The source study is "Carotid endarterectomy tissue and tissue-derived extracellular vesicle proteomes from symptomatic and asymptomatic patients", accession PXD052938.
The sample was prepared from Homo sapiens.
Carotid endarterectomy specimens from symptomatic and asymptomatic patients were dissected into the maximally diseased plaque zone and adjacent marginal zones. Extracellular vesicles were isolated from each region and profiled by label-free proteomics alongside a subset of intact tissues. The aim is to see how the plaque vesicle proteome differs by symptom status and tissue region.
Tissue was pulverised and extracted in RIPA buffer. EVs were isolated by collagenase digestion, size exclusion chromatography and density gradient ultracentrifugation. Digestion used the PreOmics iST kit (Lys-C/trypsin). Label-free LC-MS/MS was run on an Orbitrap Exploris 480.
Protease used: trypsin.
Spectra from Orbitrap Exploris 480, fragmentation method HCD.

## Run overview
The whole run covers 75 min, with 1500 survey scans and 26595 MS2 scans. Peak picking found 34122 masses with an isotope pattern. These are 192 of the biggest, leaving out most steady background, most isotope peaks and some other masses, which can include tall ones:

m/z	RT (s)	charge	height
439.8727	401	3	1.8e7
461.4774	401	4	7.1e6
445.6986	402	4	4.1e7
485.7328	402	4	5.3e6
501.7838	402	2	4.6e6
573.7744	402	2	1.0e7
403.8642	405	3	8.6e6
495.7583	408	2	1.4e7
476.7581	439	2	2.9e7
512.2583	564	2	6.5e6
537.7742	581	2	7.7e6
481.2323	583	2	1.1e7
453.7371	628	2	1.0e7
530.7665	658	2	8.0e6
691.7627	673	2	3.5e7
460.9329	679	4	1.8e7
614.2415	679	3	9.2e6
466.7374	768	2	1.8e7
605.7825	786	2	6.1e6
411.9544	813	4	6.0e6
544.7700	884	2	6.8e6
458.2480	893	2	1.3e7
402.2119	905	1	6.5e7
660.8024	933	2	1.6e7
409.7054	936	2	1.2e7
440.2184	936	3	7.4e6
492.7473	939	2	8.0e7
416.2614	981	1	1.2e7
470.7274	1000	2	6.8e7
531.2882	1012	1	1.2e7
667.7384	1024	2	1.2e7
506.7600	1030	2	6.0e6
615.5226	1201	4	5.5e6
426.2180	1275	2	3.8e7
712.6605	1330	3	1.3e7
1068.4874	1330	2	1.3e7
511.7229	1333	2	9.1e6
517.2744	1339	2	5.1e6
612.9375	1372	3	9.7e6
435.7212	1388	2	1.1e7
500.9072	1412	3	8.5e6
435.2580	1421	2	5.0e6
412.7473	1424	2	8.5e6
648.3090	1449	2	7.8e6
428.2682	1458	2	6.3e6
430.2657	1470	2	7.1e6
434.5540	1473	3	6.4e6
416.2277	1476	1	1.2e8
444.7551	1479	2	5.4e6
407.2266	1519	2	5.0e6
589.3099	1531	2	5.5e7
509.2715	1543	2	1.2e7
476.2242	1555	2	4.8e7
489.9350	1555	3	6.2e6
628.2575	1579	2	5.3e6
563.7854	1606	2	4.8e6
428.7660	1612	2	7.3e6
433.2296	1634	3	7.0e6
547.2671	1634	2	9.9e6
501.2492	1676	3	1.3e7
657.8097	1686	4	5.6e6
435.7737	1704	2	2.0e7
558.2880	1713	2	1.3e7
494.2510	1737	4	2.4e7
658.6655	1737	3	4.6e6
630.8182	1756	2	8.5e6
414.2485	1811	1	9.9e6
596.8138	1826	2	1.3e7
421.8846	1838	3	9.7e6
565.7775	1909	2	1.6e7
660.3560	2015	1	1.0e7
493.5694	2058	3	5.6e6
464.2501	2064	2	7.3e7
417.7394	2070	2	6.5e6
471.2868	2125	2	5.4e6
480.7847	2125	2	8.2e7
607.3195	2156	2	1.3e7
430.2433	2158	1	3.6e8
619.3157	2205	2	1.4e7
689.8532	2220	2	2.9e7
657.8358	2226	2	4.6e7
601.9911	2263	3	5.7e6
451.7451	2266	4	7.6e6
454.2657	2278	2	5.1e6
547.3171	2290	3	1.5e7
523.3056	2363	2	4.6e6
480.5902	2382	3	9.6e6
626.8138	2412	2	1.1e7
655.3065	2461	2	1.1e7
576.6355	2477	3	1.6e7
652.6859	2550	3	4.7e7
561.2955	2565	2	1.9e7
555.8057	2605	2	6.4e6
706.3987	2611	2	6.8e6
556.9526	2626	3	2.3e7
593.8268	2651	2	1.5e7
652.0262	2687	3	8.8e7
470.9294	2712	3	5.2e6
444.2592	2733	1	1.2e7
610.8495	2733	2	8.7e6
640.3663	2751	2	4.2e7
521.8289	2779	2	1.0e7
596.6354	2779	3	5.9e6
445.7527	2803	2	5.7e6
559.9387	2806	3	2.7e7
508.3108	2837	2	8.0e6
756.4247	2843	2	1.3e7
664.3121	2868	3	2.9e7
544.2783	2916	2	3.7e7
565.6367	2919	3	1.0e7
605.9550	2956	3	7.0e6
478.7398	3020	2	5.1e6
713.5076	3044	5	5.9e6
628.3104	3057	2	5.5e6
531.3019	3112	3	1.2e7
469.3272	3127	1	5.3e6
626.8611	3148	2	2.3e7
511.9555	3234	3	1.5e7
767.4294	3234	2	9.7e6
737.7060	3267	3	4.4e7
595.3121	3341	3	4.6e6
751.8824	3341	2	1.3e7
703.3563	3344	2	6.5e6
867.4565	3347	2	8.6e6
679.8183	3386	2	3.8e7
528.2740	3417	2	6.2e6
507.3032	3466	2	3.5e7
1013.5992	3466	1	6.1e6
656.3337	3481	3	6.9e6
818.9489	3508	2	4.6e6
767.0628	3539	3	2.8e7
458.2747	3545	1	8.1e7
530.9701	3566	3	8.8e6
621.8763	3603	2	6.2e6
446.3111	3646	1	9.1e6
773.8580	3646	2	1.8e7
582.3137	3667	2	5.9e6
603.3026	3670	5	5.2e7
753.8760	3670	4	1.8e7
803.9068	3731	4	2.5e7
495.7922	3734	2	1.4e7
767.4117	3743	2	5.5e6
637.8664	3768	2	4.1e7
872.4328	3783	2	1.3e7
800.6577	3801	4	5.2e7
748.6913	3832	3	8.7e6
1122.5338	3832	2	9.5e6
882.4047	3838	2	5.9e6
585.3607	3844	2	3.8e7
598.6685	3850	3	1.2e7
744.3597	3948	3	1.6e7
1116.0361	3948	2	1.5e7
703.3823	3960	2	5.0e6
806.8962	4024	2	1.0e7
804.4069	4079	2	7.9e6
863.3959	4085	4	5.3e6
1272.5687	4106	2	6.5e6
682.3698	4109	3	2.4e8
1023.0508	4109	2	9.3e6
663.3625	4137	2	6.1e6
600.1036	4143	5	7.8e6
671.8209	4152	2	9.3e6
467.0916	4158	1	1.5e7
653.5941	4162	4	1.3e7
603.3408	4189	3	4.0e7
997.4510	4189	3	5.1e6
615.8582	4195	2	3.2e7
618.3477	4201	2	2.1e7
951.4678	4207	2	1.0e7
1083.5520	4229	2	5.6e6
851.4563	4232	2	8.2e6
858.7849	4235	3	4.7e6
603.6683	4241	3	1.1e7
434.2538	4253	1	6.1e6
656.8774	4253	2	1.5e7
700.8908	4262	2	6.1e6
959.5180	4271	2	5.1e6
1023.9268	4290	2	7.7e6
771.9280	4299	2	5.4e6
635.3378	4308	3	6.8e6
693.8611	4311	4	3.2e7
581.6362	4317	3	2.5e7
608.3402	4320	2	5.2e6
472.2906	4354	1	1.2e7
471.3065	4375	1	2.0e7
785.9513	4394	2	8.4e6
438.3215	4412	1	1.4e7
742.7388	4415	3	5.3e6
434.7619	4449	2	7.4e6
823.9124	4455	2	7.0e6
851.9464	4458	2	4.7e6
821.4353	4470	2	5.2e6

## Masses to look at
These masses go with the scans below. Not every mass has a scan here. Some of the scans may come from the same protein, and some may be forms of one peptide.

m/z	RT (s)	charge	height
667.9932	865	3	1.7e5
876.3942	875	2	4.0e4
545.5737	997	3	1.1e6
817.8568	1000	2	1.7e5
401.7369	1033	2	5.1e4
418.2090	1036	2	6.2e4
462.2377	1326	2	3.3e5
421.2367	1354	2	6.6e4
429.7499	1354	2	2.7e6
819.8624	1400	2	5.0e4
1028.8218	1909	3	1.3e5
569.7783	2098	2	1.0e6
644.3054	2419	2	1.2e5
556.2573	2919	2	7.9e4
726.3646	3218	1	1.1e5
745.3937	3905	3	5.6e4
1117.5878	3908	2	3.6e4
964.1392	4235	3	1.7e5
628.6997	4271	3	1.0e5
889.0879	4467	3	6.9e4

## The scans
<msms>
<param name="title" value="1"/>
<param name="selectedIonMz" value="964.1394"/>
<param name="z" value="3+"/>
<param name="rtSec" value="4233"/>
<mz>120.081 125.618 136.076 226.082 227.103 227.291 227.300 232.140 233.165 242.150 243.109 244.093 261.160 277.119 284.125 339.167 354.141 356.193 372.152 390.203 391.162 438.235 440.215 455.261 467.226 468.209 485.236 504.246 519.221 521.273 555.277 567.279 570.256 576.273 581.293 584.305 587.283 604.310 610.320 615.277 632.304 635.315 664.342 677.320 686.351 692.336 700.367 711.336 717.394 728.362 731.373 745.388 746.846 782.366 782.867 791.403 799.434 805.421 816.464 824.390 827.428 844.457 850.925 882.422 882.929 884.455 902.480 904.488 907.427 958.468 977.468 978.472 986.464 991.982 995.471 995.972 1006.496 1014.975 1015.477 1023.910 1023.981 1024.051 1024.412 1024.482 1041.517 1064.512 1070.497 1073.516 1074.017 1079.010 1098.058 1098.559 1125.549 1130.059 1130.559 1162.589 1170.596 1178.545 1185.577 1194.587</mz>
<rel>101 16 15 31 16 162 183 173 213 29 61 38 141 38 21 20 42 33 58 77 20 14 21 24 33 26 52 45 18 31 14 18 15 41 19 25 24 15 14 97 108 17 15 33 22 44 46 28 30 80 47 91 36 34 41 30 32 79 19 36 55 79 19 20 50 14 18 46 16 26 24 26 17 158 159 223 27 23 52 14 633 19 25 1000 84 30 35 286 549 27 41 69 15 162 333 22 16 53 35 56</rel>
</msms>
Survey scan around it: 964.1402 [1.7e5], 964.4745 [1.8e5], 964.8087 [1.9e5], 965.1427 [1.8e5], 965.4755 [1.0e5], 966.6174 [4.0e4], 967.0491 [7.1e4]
Ranking: {"LFENQLVGPESIAHIGDVM(+15.99)FTGTADGR": 0.99}
Source protein: Adipocyte plasma membrane-associated protein (APMAP, Q9HDC9)
Assigned peaks: [(232.140, "y2"), (576.273, "y6"), (677.320, "y7"), (339.167, "y7 2+"), (824.390, "y8"), (1070.497, "y10"), (746.846, "y14 2+"), (782.366, "y15 2+"), (882.422, "y17 2+"), (995.471, "y19 2+"), (1023.981, "y20 2+"), (1073.516, "y21 2+"), (1130.059, "y22 2+"), (261.160, "b2"), (390.203, "b3"), (504.246, "b4"), (632.304, "b5"), (745.388, "b6"), (844.457, "b7"), (907.427, "y9-CH4SO"), (1006.496, "y10-CH4SO"), (1178.545, "y12-CH4SO"), (986.464, "y19-H2O 2+"), (991.982, "y20-CH4SO 2+"), (1014.975, "y20-H2O 2+"), (1015.477, "y20-NH3 2+"), (1041.517, "y21-CH4SO 2+"), (1064.512, "y21-H2O 2+"), (1098.058, "y22-CH4SO 2+"), (1185.577, "y23-NH3 2+"), (615.277, "b5-NH3"), (728.362, "b6-NH3"), (827.428, "b7-NH3"), (884.455, "b8-NH3"), (233.165, "a2"), (604.310, "a5"), (717.394, "a6"), (816.464, "a7"), (958.468, "parent-NH3 3+"), (226.082, "internal EN-H2O"), (227.103, "internal PE"), (242.150, "internal QL"), (243.109, "internal NQ"), (244.093, "internal EN"), (277.119, "internal FE"), (284.125, "internal GPE"), (354.141, "internal ENQ-H2O"), (356.193, "internal NQL"), (372.152, "internal ENQ"), (391.162, "internal FEN"), (455.261, "internal NQLV"), (485.236, "internal ENQL"), (519.221, "internal FENQ"), (635.315, "internal PESIAH"), (120.081, "Imm-F"), (782.867, "y15 2+ M+1"), (995.972, "y19 2+ M+1"), (1024.482, "y20 2+ M+1"), (1074.017, "y21 2+ M+1"), (1098.559, "y22-CH4SO 2+ M+1"), (1130.559, "y22 2+ M+1")]

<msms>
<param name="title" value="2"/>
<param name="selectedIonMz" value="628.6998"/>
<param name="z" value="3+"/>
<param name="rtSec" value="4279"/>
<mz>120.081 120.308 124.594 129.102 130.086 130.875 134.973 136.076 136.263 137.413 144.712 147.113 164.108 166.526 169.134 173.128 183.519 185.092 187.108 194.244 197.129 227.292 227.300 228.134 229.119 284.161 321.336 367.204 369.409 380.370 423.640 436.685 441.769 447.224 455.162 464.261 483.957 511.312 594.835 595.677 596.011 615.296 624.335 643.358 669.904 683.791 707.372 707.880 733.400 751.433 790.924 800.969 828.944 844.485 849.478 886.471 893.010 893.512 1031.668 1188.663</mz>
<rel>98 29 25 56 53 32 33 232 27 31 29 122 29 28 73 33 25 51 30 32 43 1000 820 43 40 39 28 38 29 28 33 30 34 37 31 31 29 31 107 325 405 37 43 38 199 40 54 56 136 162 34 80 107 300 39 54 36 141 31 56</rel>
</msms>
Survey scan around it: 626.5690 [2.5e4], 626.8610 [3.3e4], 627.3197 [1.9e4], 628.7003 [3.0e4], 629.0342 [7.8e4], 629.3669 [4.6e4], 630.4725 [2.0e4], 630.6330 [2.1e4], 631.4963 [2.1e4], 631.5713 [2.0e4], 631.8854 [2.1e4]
Ranking: {"VPSVYPLDRLEIELLK": 0.90}
Source protein: Vascular cell adhesion protein 1 (VCAM1, P19320)
Assigned peaks: [(147.113, "y1"), (669.904, "y11 2+"), (751.433, "y12 2+"), (800.969, "y13 2+"), (844.485, "y14 2+"), (893.010, "y15 2+"), (595.677, "y15 3+"), (197.129, "b2"), (284.161, "b3"), (129.102, "y1-H2O"), (130.086, "y1-NH3"), (169.134, "a2"), (447.224, "internal PSVY"), (136.076, "Imm-Y"), (596.011, "y15 3+ M+1")]

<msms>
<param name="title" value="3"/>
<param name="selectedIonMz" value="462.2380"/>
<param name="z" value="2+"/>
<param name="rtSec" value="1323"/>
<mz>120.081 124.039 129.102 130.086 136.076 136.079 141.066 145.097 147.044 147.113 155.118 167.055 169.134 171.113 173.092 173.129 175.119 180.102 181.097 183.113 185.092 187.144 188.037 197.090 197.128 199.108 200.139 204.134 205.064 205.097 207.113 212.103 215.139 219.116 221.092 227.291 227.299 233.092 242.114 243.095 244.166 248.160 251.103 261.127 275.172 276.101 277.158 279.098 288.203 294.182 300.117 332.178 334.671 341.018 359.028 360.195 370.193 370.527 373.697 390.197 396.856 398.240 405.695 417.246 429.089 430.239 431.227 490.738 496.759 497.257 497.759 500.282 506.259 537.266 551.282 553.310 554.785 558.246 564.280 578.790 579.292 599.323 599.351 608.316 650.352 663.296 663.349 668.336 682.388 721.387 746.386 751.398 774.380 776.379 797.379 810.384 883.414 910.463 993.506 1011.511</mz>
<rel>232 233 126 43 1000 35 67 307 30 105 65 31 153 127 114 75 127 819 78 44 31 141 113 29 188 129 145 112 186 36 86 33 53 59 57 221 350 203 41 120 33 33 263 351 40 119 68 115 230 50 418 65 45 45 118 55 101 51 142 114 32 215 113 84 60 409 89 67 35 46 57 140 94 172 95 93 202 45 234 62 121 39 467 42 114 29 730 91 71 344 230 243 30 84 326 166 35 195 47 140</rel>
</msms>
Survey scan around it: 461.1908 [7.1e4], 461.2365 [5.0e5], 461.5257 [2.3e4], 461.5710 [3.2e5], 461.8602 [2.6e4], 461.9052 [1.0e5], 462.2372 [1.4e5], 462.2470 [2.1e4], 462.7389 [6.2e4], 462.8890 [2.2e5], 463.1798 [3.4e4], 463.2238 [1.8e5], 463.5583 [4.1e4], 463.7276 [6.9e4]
Ranking: {"LM(+15.99)VM(+15.99)EIR": 0.90}
Source protein: Proteasome activator complex subunit 1 (PSME1, Q06323)
Assigned peaks: [(175.119, "y1"), (288.203, "y2"), (417.246, "y3"), (564.280, "y4"), (663.349, "y5"), (332.178, "y5 2+"), (810.384, "y6"), (405.695, "y6 2+"), (261.127, "b2"), (360.195, "b3"), (500.282, "y4-CH4SO"), (599.351, "y5-CH4SO"), (746.386, "y6-CH4SO"), (373.697, "y6-CH4SO 2+"), (197.128, "b2-CH4SO"), (430.239, "parent-CH4SO 2+")]
Likely co-fragmented peptide: GM(+15.99)ALFGEGK, charge 2, m/z 463.22; its peaks: y1 147.113, y2 204.134, b2 205.064, b3 276.101, y4 390.197, y5 537.266, y6 650.352, y7 721.387

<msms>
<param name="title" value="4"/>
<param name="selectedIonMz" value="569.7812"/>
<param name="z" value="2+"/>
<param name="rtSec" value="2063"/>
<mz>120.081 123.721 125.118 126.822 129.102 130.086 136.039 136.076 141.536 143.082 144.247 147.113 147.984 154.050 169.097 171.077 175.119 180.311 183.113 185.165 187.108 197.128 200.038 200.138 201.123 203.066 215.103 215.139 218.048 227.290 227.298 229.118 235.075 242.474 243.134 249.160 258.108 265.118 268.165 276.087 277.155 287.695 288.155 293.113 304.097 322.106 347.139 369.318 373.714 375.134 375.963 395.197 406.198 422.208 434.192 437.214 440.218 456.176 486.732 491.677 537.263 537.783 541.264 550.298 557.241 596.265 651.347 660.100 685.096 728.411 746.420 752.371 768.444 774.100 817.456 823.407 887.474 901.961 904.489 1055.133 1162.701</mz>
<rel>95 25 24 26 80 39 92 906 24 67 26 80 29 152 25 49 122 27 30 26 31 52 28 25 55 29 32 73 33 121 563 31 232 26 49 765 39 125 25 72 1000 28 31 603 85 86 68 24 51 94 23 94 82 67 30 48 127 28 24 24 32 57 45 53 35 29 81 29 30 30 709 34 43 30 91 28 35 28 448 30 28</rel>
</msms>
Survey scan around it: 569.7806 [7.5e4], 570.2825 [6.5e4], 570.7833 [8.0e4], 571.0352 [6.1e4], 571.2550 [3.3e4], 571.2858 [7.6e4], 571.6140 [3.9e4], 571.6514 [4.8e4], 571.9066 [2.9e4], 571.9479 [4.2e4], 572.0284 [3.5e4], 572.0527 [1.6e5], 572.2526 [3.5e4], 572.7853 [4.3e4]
Ranking: {"SM(+15.99)SAPVIFDR": 0.99}
Source protein: Sorting nexin-2 (SNX2, O60749)
Assigned peaks: [(175.119, "y1"), (437.214, "y3"), (550.298, "y4"), (746.420, "y6"), (373.714, "y6 2+"), (817.456, "y7"), (904.489, "y8"), (235.075, "b2"), (322.106, "b3"), (728.411, "y6-H2O"), (171.077, "b2-CH4SO"), (258.108, "b3-CH4SO"), (304.097, "b3-H2O"), (375.134, "b4-H2O"), (537.783, "parent-CH4SO 2+"), (268.165, "internal APV"), (120.081, "Imm-F")]

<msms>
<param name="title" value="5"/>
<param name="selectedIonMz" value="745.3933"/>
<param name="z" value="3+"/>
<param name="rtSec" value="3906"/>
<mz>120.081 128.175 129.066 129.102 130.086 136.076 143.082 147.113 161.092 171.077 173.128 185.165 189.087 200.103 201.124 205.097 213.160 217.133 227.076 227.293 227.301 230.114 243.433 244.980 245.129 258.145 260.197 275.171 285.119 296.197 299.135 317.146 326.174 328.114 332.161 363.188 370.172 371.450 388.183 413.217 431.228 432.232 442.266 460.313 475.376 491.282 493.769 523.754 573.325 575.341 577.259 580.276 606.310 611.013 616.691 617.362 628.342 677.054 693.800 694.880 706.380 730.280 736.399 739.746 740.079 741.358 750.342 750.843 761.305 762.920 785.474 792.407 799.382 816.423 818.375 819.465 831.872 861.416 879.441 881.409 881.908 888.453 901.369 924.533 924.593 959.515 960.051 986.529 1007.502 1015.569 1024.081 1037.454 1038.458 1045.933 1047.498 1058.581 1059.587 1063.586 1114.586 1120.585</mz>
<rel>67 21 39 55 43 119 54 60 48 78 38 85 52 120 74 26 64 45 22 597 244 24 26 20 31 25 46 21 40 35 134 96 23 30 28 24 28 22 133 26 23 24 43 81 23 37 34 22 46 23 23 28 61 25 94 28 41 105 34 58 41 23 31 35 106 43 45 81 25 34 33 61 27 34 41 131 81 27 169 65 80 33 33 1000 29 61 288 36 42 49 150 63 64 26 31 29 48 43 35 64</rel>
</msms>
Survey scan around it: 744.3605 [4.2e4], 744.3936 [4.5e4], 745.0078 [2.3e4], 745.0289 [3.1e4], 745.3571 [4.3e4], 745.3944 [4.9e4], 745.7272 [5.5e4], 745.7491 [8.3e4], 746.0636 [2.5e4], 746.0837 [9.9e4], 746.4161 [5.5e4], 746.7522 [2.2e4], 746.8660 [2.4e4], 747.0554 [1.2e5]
Ranking: {"VTLQPYNVAQLQSSVDLSGSK": 0.90}
Source protein: IgGFc-binding protein (FCGBP, Q9Y6R7)
Assigned peaks: [(147.113, "y1"), (491.282, "y5"), (606.310, "y6"), (792.407, "y8"), (879.441, "y9"), (1007.502, "y10"), (1120.585, "y11"), (201.124, "b2"), (442.266, "b4"), (816.423, "b7"), (986.529, "b9"), (1114.586, "b10"), (129.102, "y1-H2O"), (130.086, "y1-NH3"), (888.453, "y17-NH3 2+"), (296.197, "b3-H2O"), (173.128, "a2"), (136.076, "Imm-Y")]
Likely co-fragmented peptide: STQAPLIIRPDSGNPLDTVLK, charge 3, m/z 745.75; its peaks: b2 189.087, y2 260.197, b3 317.146, b4 388.183, y4 460.313, y5 575.341, y7 785.474

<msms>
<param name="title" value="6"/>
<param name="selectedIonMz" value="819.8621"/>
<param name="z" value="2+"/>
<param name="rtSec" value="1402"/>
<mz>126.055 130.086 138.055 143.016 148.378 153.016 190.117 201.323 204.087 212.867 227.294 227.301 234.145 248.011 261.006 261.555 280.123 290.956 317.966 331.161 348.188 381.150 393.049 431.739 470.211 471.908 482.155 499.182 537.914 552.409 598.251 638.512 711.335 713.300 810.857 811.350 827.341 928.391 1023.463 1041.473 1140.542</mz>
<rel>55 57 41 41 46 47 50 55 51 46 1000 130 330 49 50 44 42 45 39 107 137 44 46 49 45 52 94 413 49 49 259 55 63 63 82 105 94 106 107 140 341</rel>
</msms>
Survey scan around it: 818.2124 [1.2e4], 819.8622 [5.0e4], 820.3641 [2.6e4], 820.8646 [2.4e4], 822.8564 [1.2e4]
Ranking: {"FNAHGDANTIVC(+47.98)NSK": 0.90}
Source protein: Galectin-1 (LGALS1, P09382)
Assigned peaks: [(234.145, "y2"), (348.188, "y3"), (499.182, "y4"), (598.251, "y5"), (711.335, "y6"), (470.211, "b4"), (713.300, "b7"), (827.341, "b8"), (928.391, "b9"), (1041.473, "b10"), (1140.542, "b11"), (130.086, "y1-NH3"), (331.161, "y3-NH3"), (482.155, "y4-NH3"), (1023.463, "b10-H2O"), (810.857, "parent-H2O 2+"), (811.350, "parent-NH3 2+"), (381.150, "internal AHGD")]

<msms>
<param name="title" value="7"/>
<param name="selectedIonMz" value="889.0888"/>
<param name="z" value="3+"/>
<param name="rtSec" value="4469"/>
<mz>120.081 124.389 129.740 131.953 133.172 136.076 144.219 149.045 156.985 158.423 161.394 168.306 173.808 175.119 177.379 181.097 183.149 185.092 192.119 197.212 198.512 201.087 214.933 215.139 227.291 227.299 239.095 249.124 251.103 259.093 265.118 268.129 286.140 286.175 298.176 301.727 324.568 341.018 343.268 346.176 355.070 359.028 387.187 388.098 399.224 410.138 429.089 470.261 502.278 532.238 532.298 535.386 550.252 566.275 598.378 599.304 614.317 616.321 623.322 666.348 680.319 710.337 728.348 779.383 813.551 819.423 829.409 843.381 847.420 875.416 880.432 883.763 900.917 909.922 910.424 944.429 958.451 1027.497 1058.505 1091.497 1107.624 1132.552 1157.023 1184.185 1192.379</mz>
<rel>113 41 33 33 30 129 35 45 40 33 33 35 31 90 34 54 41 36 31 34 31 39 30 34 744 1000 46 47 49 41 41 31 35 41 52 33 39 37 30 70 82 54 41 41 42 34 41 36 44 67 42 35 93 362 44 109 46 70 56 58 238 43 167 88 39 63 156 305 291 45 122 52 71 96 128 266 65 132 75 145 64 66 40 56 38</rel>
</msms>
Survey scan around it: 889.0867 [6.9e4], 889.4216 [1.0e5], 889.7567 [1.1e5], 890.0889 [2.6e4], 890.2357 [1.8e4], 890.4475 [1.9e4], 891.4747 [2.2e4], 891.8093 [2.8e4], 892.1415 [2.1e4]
Ranking: {"YSIGEPTVPSTLAEEFTYNPFM(+15.99)R": 0.90}
Source protein: Hydroxyacylglutathione hydrolase, mitochondrial (HAGH, Q16775)
Assigned peaks: [(175.119, "y1"), (566.275, "y4"), (680.319, "y5"), (843.381, "y6"), (944.429, "y7"), (1091.497, "y8"), (909.922, "y15 2+"), (1058.505, "y18 2+"), (251.103, "b2"), (550.252, "b5"), (847.420, "b8"), (1132.552, "b11"), (502.278, "y4-CH4SO"), (616.321, "y5-CH4SO"), (779.383, "y6-CH4SO"), (880.432, "y7-CH4SO"), (1027.497, "y8-CH4SO"), (900.917, "y15-H2O 2+"), (346.176, "b3-H2O"), (532.238, "b5-H2O"), (829.409, "b8-H2O"), (819.423, "a8"), (268.129, "internal PST-H2O"), (286.140, "internal PST"), (286.175, "internal TLA"), (298.176, "internal PTV"), (387.187, "internal SIGE"), (399.224, "internal PSTL"), (470.261, "internal PSTLA"), (599.304, "internal PSTLAE"), (120.081, "Imm-F"), (136.076, "Imm-Y"), (910.424, "y15 2+ M+1")]

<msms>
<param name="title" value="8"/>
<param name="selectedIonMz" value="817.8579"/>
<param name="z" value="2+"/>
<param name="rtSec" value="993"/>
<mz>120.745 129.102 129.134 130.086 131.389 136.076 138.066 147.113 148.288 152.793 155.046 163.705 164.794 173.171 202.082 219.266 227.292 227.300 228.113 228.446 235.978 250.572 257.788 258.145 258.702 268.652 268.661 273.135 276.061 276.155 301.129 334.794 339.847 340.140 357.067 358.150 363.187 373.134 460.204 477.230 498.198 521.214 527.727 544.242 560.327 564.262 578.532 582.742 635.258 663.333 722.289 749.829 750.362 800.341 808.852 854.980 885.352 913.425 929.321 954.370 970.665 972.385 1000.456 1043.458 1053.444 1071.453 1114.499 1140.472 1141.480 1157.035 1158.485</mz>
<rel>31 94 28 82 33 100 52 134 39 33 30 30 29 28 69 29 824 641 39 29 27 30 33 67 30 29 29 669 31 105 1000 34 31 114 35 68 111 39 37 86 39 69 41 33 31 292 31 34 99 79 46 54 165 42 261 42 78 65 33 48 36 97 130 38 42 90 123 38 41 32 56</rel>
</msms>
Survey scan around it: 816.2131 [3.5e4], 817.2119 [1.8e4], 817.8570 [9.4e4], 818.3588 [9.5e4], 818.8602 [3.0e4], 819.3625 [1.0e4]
Ranking: {"HYGYNSYSVSNSEK": 0.99}
Source protein: Cathepsin B (CTSB, P07858)
Assigned peaks: [(147.113, "y1"), (276.155, "y2"), (363.187, "y3"), (477.230, "y4"), (564.262, "y5"), (663.333, "y6"), (750.362, "y7"), (913.425, "y8"), (1000.456, "y9"), (1114.499, "y10"), (301.129, "b2"), (358.150, "b3"), (521.214, "b4"), (635.258, "b5"), (722.289, "b6"), (885.352, "b7"), (972.385, "b8"), (1071.453, "b9"), (1158.485, "b10"), (129.102, "y1-H2O"), (130.086, "y1-NH3"), (258.145, "y2-H2O"), (460.204, "y4-NH3"), (340.140, "b3-H2O"), (954.370, "b8-H2O"), (1053.444, "b9-H2O"), (1140.472, "b10-H2O"), (273.135, "a2"), (1043.458, "a9"), (808.852, "parent-H2O 2+"), (202.082, "internal NS"), (498.198, "internal YGYN"), (136.076, "Imm-Y"), (1141.480, "b10-H2O M+1")]

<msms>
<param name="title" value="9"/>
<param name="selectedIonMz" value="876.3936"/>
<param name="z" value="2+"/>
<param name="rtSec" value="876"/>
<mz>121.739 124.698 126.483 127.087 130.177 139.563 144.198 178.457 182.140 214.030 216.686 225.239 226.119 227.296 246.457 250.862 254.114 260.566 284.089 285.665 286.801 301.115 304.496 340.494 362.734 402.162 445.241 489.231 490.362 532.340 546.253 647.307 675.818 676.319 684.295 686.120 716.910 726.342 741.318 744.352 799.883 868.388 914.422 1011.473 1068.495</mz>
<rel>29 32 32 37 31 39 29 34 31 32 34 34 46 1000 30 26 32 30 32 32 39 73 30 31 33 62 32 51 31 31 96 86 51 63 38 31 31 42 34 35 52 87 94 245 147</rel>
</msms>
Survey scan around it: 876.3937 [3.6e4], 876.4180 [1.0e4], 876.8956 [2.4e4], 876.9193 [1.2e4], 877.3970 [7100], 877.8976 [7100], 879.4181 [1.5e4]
Ranking: {"NGETGPQGPP(+15.99)GPTGP(+15.99)GGDK": 0.70, "other": 0.30}
Source protein: Collagen alpha-1(III) chain (COL3A1, P02461), if the peptide is right
Assigned peaks: [(489.231, "y5"), (546.253, "y6"), (744.352, "y8"), (914.422, "y10"), (1011.473, "y11"), (1068.495, "y12"), (675.818, "y15 2+"), (726.342, "y16 2+"), (301.115, "b3"), (402.162, "b4"), (684.295, "b7"), (741.318, "b8"), (284.089, "b3-NH3"), (676.319, "y15 2+ M+1")]

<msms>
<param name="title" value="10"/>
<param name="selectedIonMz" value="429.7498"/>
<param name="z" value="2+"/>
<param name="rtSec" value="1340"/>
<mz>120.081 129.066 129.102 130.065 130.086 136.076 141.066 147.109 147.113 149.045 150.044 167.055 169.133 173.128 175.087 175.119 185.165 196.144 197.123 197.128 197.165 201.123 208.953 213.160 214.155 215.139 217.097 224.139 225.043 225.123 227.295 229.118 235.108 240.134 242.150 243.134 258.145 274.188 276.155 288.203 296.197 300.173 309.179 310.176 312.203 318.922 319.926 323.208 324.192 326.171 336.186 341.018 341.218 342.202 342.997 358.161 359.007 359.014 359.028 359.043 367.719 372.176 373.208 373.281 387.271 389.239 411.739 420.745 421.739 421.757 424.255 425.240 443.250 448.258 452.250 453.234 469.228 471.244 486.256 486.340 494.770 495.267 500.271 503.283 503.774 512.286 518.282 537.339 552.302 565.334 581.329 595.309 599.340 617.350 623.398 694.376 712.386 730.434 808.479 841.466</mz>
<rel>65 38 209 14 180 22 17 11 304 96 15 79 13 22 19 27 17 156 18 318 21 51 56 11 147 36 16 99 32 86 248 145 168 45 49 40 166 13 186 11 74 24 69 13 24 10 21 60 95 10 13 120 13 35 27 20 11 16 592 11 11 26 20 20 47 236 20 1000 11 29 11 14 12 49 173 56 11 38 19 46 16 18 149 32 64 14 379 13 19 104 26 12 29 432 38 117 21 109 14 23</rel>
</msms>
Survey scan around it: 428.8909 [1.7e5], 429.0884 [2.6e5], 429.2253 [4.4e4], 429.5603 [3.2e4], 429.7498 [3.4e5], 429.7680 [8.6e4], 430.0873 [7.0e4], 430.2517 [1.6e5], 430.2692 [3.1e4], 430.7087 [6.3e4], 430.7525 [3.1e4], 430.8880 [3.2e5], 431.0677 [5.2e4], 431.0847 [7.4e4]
Ranking: {"QLVEIEK": 0.99}
Source protein: Haptoglobin (HP, P00738) (or a close relative)
Assigned peaks: [(147.113, "y1"), (276.155, "y2"), (389.239, "y3"), (518.282, "y4"), (617.350, "y5"), (309.179, "y5 2+"), (730.434, "y6"), (242.150, "b2"), (341.218, "b3"), (712.386, "b6"), (129.102, "y1-H2O"), (130.086, "y1-NH3"), (258.145, "y2-H2O"), (500.271, "y4-H2O"), (599.340, "y5-H2O"), (300.173, "y5-H2O 2+"), (224.139, "b2-H2O"), (225.123, "b2-NH3"), (323.208, "b3-H2O"), (324.192, "b3-NH3"), (452.250, "b4-H2O"), (453.234, "b4-NH3"), (565.334, "b5-H2O"), (694.376, "b6-H2O"), (214.155, "a2"), (420.745, "parent-H2O 2+"), (185.165, "internal LV-CO"), (201.123, "internal VE-CO"), (213.160, "internal LV"), (215.139, "internal EI-CO"), (229.118, "internal VE"), (243.134, "internal EI"), (342.202, "internal LVE"), (372.176, "internal EIE"), (471.244, "internal VEIE")]

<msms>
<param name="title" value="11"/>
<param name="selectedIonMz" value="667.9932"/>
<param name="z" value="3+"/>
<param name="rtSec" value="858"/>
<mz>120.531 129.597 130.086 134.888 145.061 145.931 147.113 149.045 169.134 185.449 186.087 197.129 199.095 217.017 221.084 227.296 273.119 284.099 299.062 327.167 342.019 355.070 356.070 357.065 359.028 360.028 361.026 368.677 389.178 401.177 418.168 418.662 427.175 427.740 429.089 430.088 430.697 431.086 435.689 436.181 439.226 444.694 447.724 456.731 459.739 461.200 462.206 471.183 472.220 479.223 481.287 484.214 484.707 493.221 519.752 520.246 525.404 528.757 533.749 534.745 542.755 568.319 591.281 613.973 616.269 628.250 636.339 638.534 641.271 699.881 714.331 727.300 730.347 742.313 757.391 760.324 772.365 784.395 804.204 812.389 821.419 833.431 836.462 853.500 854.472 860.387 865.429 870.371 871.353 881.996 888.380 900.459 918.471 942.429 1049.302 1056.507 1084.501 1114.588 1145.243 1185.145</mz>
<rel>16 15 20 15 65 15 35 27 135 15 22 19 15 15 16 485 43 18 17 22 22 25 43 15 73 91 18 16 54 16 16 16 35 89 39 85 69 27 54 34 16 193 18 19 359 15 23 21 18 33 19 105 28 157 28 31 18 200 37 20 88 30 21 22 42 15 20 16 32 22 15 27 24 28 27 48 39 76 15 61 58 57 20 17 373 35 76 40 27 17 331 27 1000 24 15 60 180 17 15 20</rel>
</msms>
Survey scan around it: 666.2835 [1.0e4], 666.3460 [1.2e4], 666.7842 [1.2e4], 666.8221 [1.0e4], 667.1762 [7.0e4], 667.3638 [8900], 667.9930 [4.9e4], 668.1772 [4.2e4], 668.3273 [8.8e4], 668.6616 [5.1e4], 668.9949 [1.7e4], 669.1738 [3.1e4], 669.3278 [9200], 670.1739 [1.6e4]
Ranking: {"SGQSEDRQPVPGQQM(+15.99)TLK": 0.99}
Source protein: Complement C3 (C3, P01024)
Assigned peaks: [(147.113, "y1"), (636.339, "y5"), (821.419, "y7"), (918.471, "y8"), (459.739, "y8 2+"), (1114.588, "y10"), (699.881, "y12 2+"), (757.391, "y13 2+"), (865.429, "y15 2+"), (145.061, "b2"), (273.119, "b3"), (760.324, "b7"), (888.380, "b8"), (444.694, "b8 2+"), (493.221, "b9 2+"), (1084.501, "b10"), (542.755, "b10 2+"), (591.281, "b11 2+"), (130.086, "y1-NH3"), (854.472, "y8-CH4SO"), (900.459, "y8-H2O"), (427.740, "y8-CH4SO 2+"), (833.431, "y15-CH4SO 2+"), (471.183, "b5-H2O"), (742.313, "b7-H2O"), (870.371, "b8-H2O"), (871.353, "b8-NH3"), (435.689, "b8-H2O 2+"), (436.181, "b8-NH3 2+"), (484.214, "b9-H2O 2+"), (484.707, "b9-NH3 2+"), (533.749, "b10-H2O 2+"), (860.387, "a8"), (1056.507, "a10"), (169.134, "internal PV-CO"), (186.087, "internal GQ"), (197.129, "internal PV"), (401.177, "internal EDR"), (481.287, "internal RQPV")]

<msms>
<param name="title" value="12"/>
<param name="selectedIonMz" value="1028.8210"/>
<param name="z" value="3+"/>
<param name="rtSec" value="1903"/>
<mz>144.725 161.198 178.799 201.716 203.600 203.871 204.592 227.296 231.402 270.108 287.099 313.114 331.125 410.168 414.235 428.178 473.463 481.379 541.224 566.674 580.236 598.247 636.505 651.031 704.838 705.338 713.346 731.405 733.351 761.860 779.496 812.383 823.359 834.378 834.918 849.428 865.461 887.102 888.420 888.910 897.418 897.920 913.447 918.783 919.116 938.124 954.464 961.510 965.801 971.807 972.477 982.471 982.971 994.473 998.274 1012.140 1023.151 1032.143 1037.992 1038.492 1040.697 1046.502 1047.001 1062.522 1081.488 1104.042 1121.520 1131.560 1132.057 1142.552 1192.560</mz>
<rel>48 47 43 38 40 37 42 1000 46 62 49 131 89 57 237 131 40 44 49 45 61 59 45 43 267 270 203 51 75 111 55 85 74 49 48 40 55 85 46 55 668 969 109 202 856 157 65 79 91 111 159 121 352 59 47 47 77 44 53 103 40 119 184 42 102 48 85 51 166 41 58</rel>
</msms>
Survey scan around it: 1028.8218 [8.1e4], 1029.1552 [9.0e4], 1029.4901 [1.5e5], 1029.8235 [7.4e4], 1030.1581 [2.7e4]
Ranking: {"GDTGPP(+15.99)GPQGLQGLP(+15.99)GTGGPP(+15.99)GENGKP(+15.99)GEP(+15.99)GPK": 0.35, "other": 0.65}
Source protein: Collagen alpha-1(III) chain (COL3A1, P02461), if the peptide is right
Assigned peaks: [(414.235, "y4"), (713.346, "y7"), (704.838, "y14 2+"), (733.351, "y15 2+"), (761.860, "y16 2+"), (812.383, "y17 2+"), (897.418, "y19 2+"), (982.471, "y21 2+"), (1046.502, "y22 2+"), (1131.560, "y24 2+"), (331.125, "b4"), (428.178, "b5"), (541.224, "b6"), (598.247, "b7"), (823.359, "b9"), (1121.520, "b12"), (888.420, "y19-H2O 2+"), (888.910, "y19-NH3 2+"), (1037.992, "y22-NH3 2+"), (313.114, "b4-H2O"), (410.168, "b5-H2O"), (580.236, "b7-H2O"), (1023.151, "parent-NH3 3+"), (705.338, "y14 2+ M+1"), (897.920, "y19 2+ M+1"), (1038.492, "y22-NH3 2+ M+1"), (1047.001, "y22 2+ M+1")]

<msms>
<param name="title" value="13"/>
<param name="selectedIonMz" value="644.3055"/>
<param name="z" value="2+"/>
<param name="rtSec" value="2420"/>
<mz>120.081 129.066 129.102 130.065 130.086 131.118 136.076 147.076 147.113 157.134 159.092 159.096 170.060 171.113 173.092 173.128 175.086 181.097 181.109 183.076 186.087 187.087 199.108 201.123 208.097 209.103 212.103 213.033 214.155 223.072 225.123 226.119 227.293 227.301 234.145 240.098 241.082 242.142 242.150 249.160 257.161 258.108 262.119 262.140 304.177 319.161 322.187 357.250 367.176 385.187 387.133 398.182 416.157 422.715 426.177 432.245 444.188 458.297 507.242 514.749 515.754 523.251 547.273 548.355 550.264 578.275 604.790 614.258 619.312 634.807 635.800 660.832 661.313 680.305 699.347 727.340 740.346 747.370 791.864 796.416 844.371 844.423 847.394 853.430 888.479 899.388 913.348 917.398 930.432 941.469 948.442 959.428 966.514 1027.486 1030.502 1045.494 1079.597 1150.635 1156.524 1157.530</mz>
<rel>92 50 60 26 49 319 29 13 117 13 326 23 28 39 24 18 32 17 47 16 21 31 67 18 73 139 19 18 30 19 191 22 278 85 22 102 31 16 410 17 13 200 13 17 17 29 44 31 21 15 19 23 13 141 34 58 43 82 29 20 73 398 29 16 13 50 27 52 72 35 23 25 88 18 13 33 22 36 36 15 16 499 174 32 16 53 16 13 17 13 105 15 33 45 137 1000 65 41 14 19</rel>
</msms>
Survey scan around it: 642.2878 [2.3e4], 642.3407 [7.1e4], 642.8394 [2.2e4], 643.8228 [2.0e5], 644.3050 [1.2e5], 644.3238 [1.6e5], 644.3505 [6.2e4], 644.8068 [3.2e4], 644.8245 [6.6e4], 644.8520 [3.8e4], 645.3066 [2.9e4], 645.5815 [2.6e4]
Ranking: {"EQWPQ(+0.98)C(+57.02)PTIK": 0.95}
Source protein: Cathepsin B (CTSB, P07858)
Assigned peaks: [(147.113, "y1"), (458.297, "y4"), (747.370, "y6"), (844.423, "y7"), (422.715, "y7 2+"), (1030.502, "y8"), (515.754, "y8 2+"), (258.108, "b2"), (444.188, "b3"), (129.102, "y1-H2O"), (130.086, "y1-NH3"), (507.242, "y8-NH3 2+"), (240.098, "b2-H2O"), (241.082, "b2-NH3"), (426.177, "b3-H2O"), (387.133, "internal PQ(+0.98)C(+57.02)"), (159.092, "Imm-W")]

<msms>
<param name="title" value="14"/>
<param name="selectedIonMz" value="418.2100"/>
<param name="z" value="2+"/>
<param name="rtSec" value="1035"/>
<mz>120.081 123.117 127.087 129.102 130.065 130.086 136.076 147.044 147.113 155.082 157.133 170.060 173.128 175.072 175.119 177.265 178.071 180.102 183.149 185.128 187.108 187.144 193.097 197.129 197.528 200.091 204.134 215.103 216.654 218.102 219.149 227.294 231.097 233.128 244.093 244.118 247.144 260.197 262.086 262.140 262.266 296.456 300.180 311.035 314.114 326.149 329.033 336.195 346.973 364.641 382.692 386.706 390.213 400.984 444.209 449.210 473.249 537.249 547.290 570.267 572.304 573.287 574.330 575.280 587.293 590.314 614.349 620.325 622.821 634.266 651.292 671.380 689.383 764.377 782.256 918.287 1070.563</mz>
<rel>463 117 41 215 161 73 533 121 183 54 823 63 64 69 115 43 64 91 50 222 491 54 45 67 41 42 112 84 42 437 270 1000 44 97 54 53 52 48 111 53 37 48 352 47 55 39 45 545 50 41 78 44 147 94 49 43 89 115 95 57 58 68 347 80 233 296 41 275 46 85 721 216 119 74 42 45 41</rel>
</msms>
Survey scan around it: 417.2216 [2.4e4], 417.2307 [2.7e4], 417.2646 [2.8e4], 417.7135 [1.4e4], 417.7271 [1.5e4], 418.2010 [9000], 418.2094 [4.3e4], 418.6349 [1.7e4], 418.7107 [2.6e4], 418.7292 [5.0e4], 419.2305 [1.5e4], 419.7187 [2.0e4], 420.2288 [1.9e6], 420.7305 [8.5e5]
Ranking: {"ALNM(+15.99)WGK": 0.99}
Source protein: Matrilysin (MMP7, P09237)
Assigned peaks: [(147.113, "y1"), (204.134, "y2"), (390.213, "y3"), (537.249, "y4"), (651.292, "y5"), (326.149, "y5 2+"), (764.377, "y6"), (382.692, "y6 2+"), (185.128, "b2"), (129.102, "y1-H2O"), (130.086, "y1-NH3"), (187.108, "y2-NH3"), (473.249, "y4-CH4SO"), (587.293, "y5-CH4SO"), (634.266, "y5-NH3"), (157.133, "a2")]

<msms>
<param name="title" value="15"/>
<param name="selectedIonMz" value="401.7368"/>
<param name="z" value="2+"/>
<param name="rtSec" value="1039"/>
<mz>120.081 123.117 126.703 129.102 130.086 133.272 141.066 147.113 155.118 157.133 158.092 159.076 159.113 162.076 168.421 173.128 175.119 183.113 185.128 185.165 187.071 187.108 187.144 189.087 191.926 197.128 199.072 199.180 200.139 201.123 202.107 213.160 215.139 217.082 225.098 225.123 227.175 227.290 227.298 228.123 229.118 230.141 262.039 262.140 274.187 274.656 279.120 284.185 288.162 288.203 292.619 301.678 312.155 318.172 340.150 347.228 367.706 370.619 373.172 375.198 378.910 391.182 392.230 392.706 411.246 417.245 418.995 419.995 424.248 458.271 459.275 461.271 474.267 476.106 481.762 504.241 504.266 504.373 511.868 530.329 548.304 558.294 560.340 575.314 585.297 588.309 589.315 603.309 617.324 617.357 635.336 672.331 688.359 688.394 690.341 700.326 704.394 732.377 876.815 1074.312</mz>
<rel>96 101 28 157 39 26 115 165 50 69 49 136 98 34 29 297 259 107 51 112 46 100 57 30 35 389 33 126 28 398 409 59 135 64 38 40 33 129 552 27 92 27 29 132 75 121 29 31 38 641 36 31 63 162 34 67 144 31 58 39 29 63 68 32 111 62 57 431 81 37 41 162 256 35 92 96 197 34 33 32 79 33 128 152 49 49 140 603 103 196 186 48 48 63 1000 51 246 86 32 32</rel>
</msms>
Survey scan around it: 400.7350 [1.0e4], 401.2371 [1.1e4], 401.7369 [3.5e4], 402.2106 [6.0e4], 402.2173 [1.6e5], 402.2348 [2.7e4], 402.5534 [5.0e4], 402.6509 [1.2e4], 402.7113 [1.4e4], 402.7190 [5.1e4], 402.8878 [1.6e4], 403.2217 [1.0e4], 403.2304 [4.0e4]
Ranking: {"KVALEDK": 0.90}
Source protein: Probable ATP-dependent RNA helicase DDX52 (DDX52, Q9Y2R4)
Assigned peaks: [(147.113, "y1"), (262.140, "y2"), (391.182, "y3"), (504.266, "y4"), (129.102, "y1-H2O"), (130.086, "y1-NH3"), (373.172, "y3-H2O")]

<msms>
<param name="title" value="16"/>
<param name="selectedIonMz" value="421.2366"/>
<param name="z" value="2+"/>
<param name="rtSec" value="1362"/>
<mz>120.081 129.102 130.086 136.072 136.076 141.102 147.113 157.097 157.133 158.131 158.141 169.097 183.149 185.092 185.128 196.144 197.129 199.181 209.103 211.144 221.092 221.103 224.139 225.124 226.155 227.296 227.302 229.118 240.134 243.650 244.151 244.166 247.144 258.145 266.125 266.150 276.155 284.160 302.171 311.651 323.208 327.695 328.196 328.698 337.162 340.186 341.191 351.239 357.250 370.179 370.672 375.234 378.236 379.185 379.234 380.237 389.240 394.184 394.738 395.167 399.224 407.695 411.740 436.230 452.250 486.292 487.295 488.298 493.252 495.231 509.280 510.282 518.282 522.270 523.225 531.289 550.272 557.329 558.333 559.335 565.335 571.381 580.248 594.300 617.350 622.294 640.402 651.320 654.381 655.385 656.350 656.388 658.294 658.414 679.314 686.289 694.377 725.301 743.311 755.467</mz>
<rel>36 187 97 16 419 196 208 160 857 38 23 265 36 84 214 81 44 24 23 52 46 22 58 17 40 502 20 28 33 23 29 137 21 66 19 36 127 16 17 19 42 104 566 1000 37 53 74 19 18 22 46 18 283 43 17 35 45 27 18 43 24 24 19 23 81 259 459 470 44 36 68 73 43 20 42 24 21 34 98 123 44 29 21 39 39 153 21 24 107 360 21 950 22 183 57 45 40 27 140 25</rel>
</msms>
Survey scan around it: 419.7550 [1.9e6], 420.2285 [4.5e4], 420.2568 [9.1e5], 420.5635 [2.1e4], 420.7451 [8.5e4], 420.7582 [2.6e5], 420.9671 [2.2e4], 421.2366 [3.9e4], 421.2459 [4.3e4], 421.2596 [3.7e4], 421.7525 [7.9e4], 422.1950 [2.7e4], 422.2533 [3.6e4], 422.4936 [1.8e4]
Against scan 10, the neutral mass is about 17.03 Da lighter. The peaks in common include that scan's y1, y2, y3, y4 and y5. Moved by the same mass: scan 10's b2 to 225.124.
Ranking: {"(-17.03)-QLVEIEK": 0.90}
Source protein: Haptoglobin (HP, P00738) (or a close relative)
Assigned peaks: [(147.113, "y1"), (276.155, "y2"), (389.240, "y3"), (518.282, "y4"), (617.350, "y5"), (225.124, "b2"), (129.102, "y1-H2O"), (130.086, "y1-NH3"), (258.145, "y2-H2O"), (197.129, "a2")]
Likely co-fragmented peptide: SPSTLLPK, charge 2, m/z 421.75; its peaks: b2 185.092, y2 244.166, y3 357.250, y5 571.381, y6 658.414, y7 755.467

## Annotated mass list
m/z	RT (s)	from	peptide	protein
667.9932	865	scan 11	SGQSEDRQPVPGQQM(+15.99)TLK	C3
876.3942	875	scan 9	NGETGPQGPP(+15.99)GPTGP(+15.99)GGDK (uncertain)	COL3A1, if the peptide is right
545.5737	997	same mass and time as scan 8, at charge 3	HYGYNSYSVSNSEK	CTSB
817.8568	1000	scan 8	HYGYNSYSVSNSEK	CTSB
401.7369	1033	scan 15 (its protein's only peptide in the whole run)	KVALEDK	DDX52 (rests on one peptide)
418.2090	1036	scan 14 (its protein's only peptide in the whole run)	ALNM(+15.99)WGK	MMP7 (rests on one peptide)
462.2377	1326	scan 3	LM(+15.99)VM(+15.99)EIR	PSME1
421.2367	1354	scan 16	(-17.03)-QLVEIEK	HP (or a close relative)
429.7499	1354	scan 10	QLVEIEK	HP (or a close relative)
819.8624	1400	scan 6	FNAHGDANTIVC(+47.98)NSK	LGALS1
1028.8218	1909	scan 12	GDTGPP(+15.99)GPQGLQGLP(+15.99)GTGGPP(+15.99)GENGKP(+15.99)GEP(+15.99)GPK (only a guess)	COL3A1, if the peptide is right
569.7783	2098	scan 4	SM(+15.99)SAPVIFDR	SNX2
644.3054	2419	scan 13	EQWPQ(+0.98)C(+57.02)PTIK	CTSB
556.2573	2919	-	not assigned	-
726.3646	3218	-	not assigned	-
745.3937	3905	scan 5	VTLQPYNVAQLQSSVDLSGSK	FCGBP
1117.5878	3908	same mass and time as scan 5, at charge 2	VTLQPYNVAQLQSSVDLSGSK	FCGBP
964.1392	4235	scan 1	LFENQLVGPESIAHIGDVM(+15.99)FTGTADGR	APMAP
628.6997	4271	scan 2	VPSVYPLDRLEIELLK	VCAM1
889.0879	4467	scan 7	YSIGEPTVPSTLAEEFTYNPFM(+15.99)R	HAGH

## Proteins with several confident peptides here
- Scans 8 and 13: 2 peptides of Cathepsin B (CTSB, P07858). These scans cover residues 88-97 and 224-237 of its 339 residues.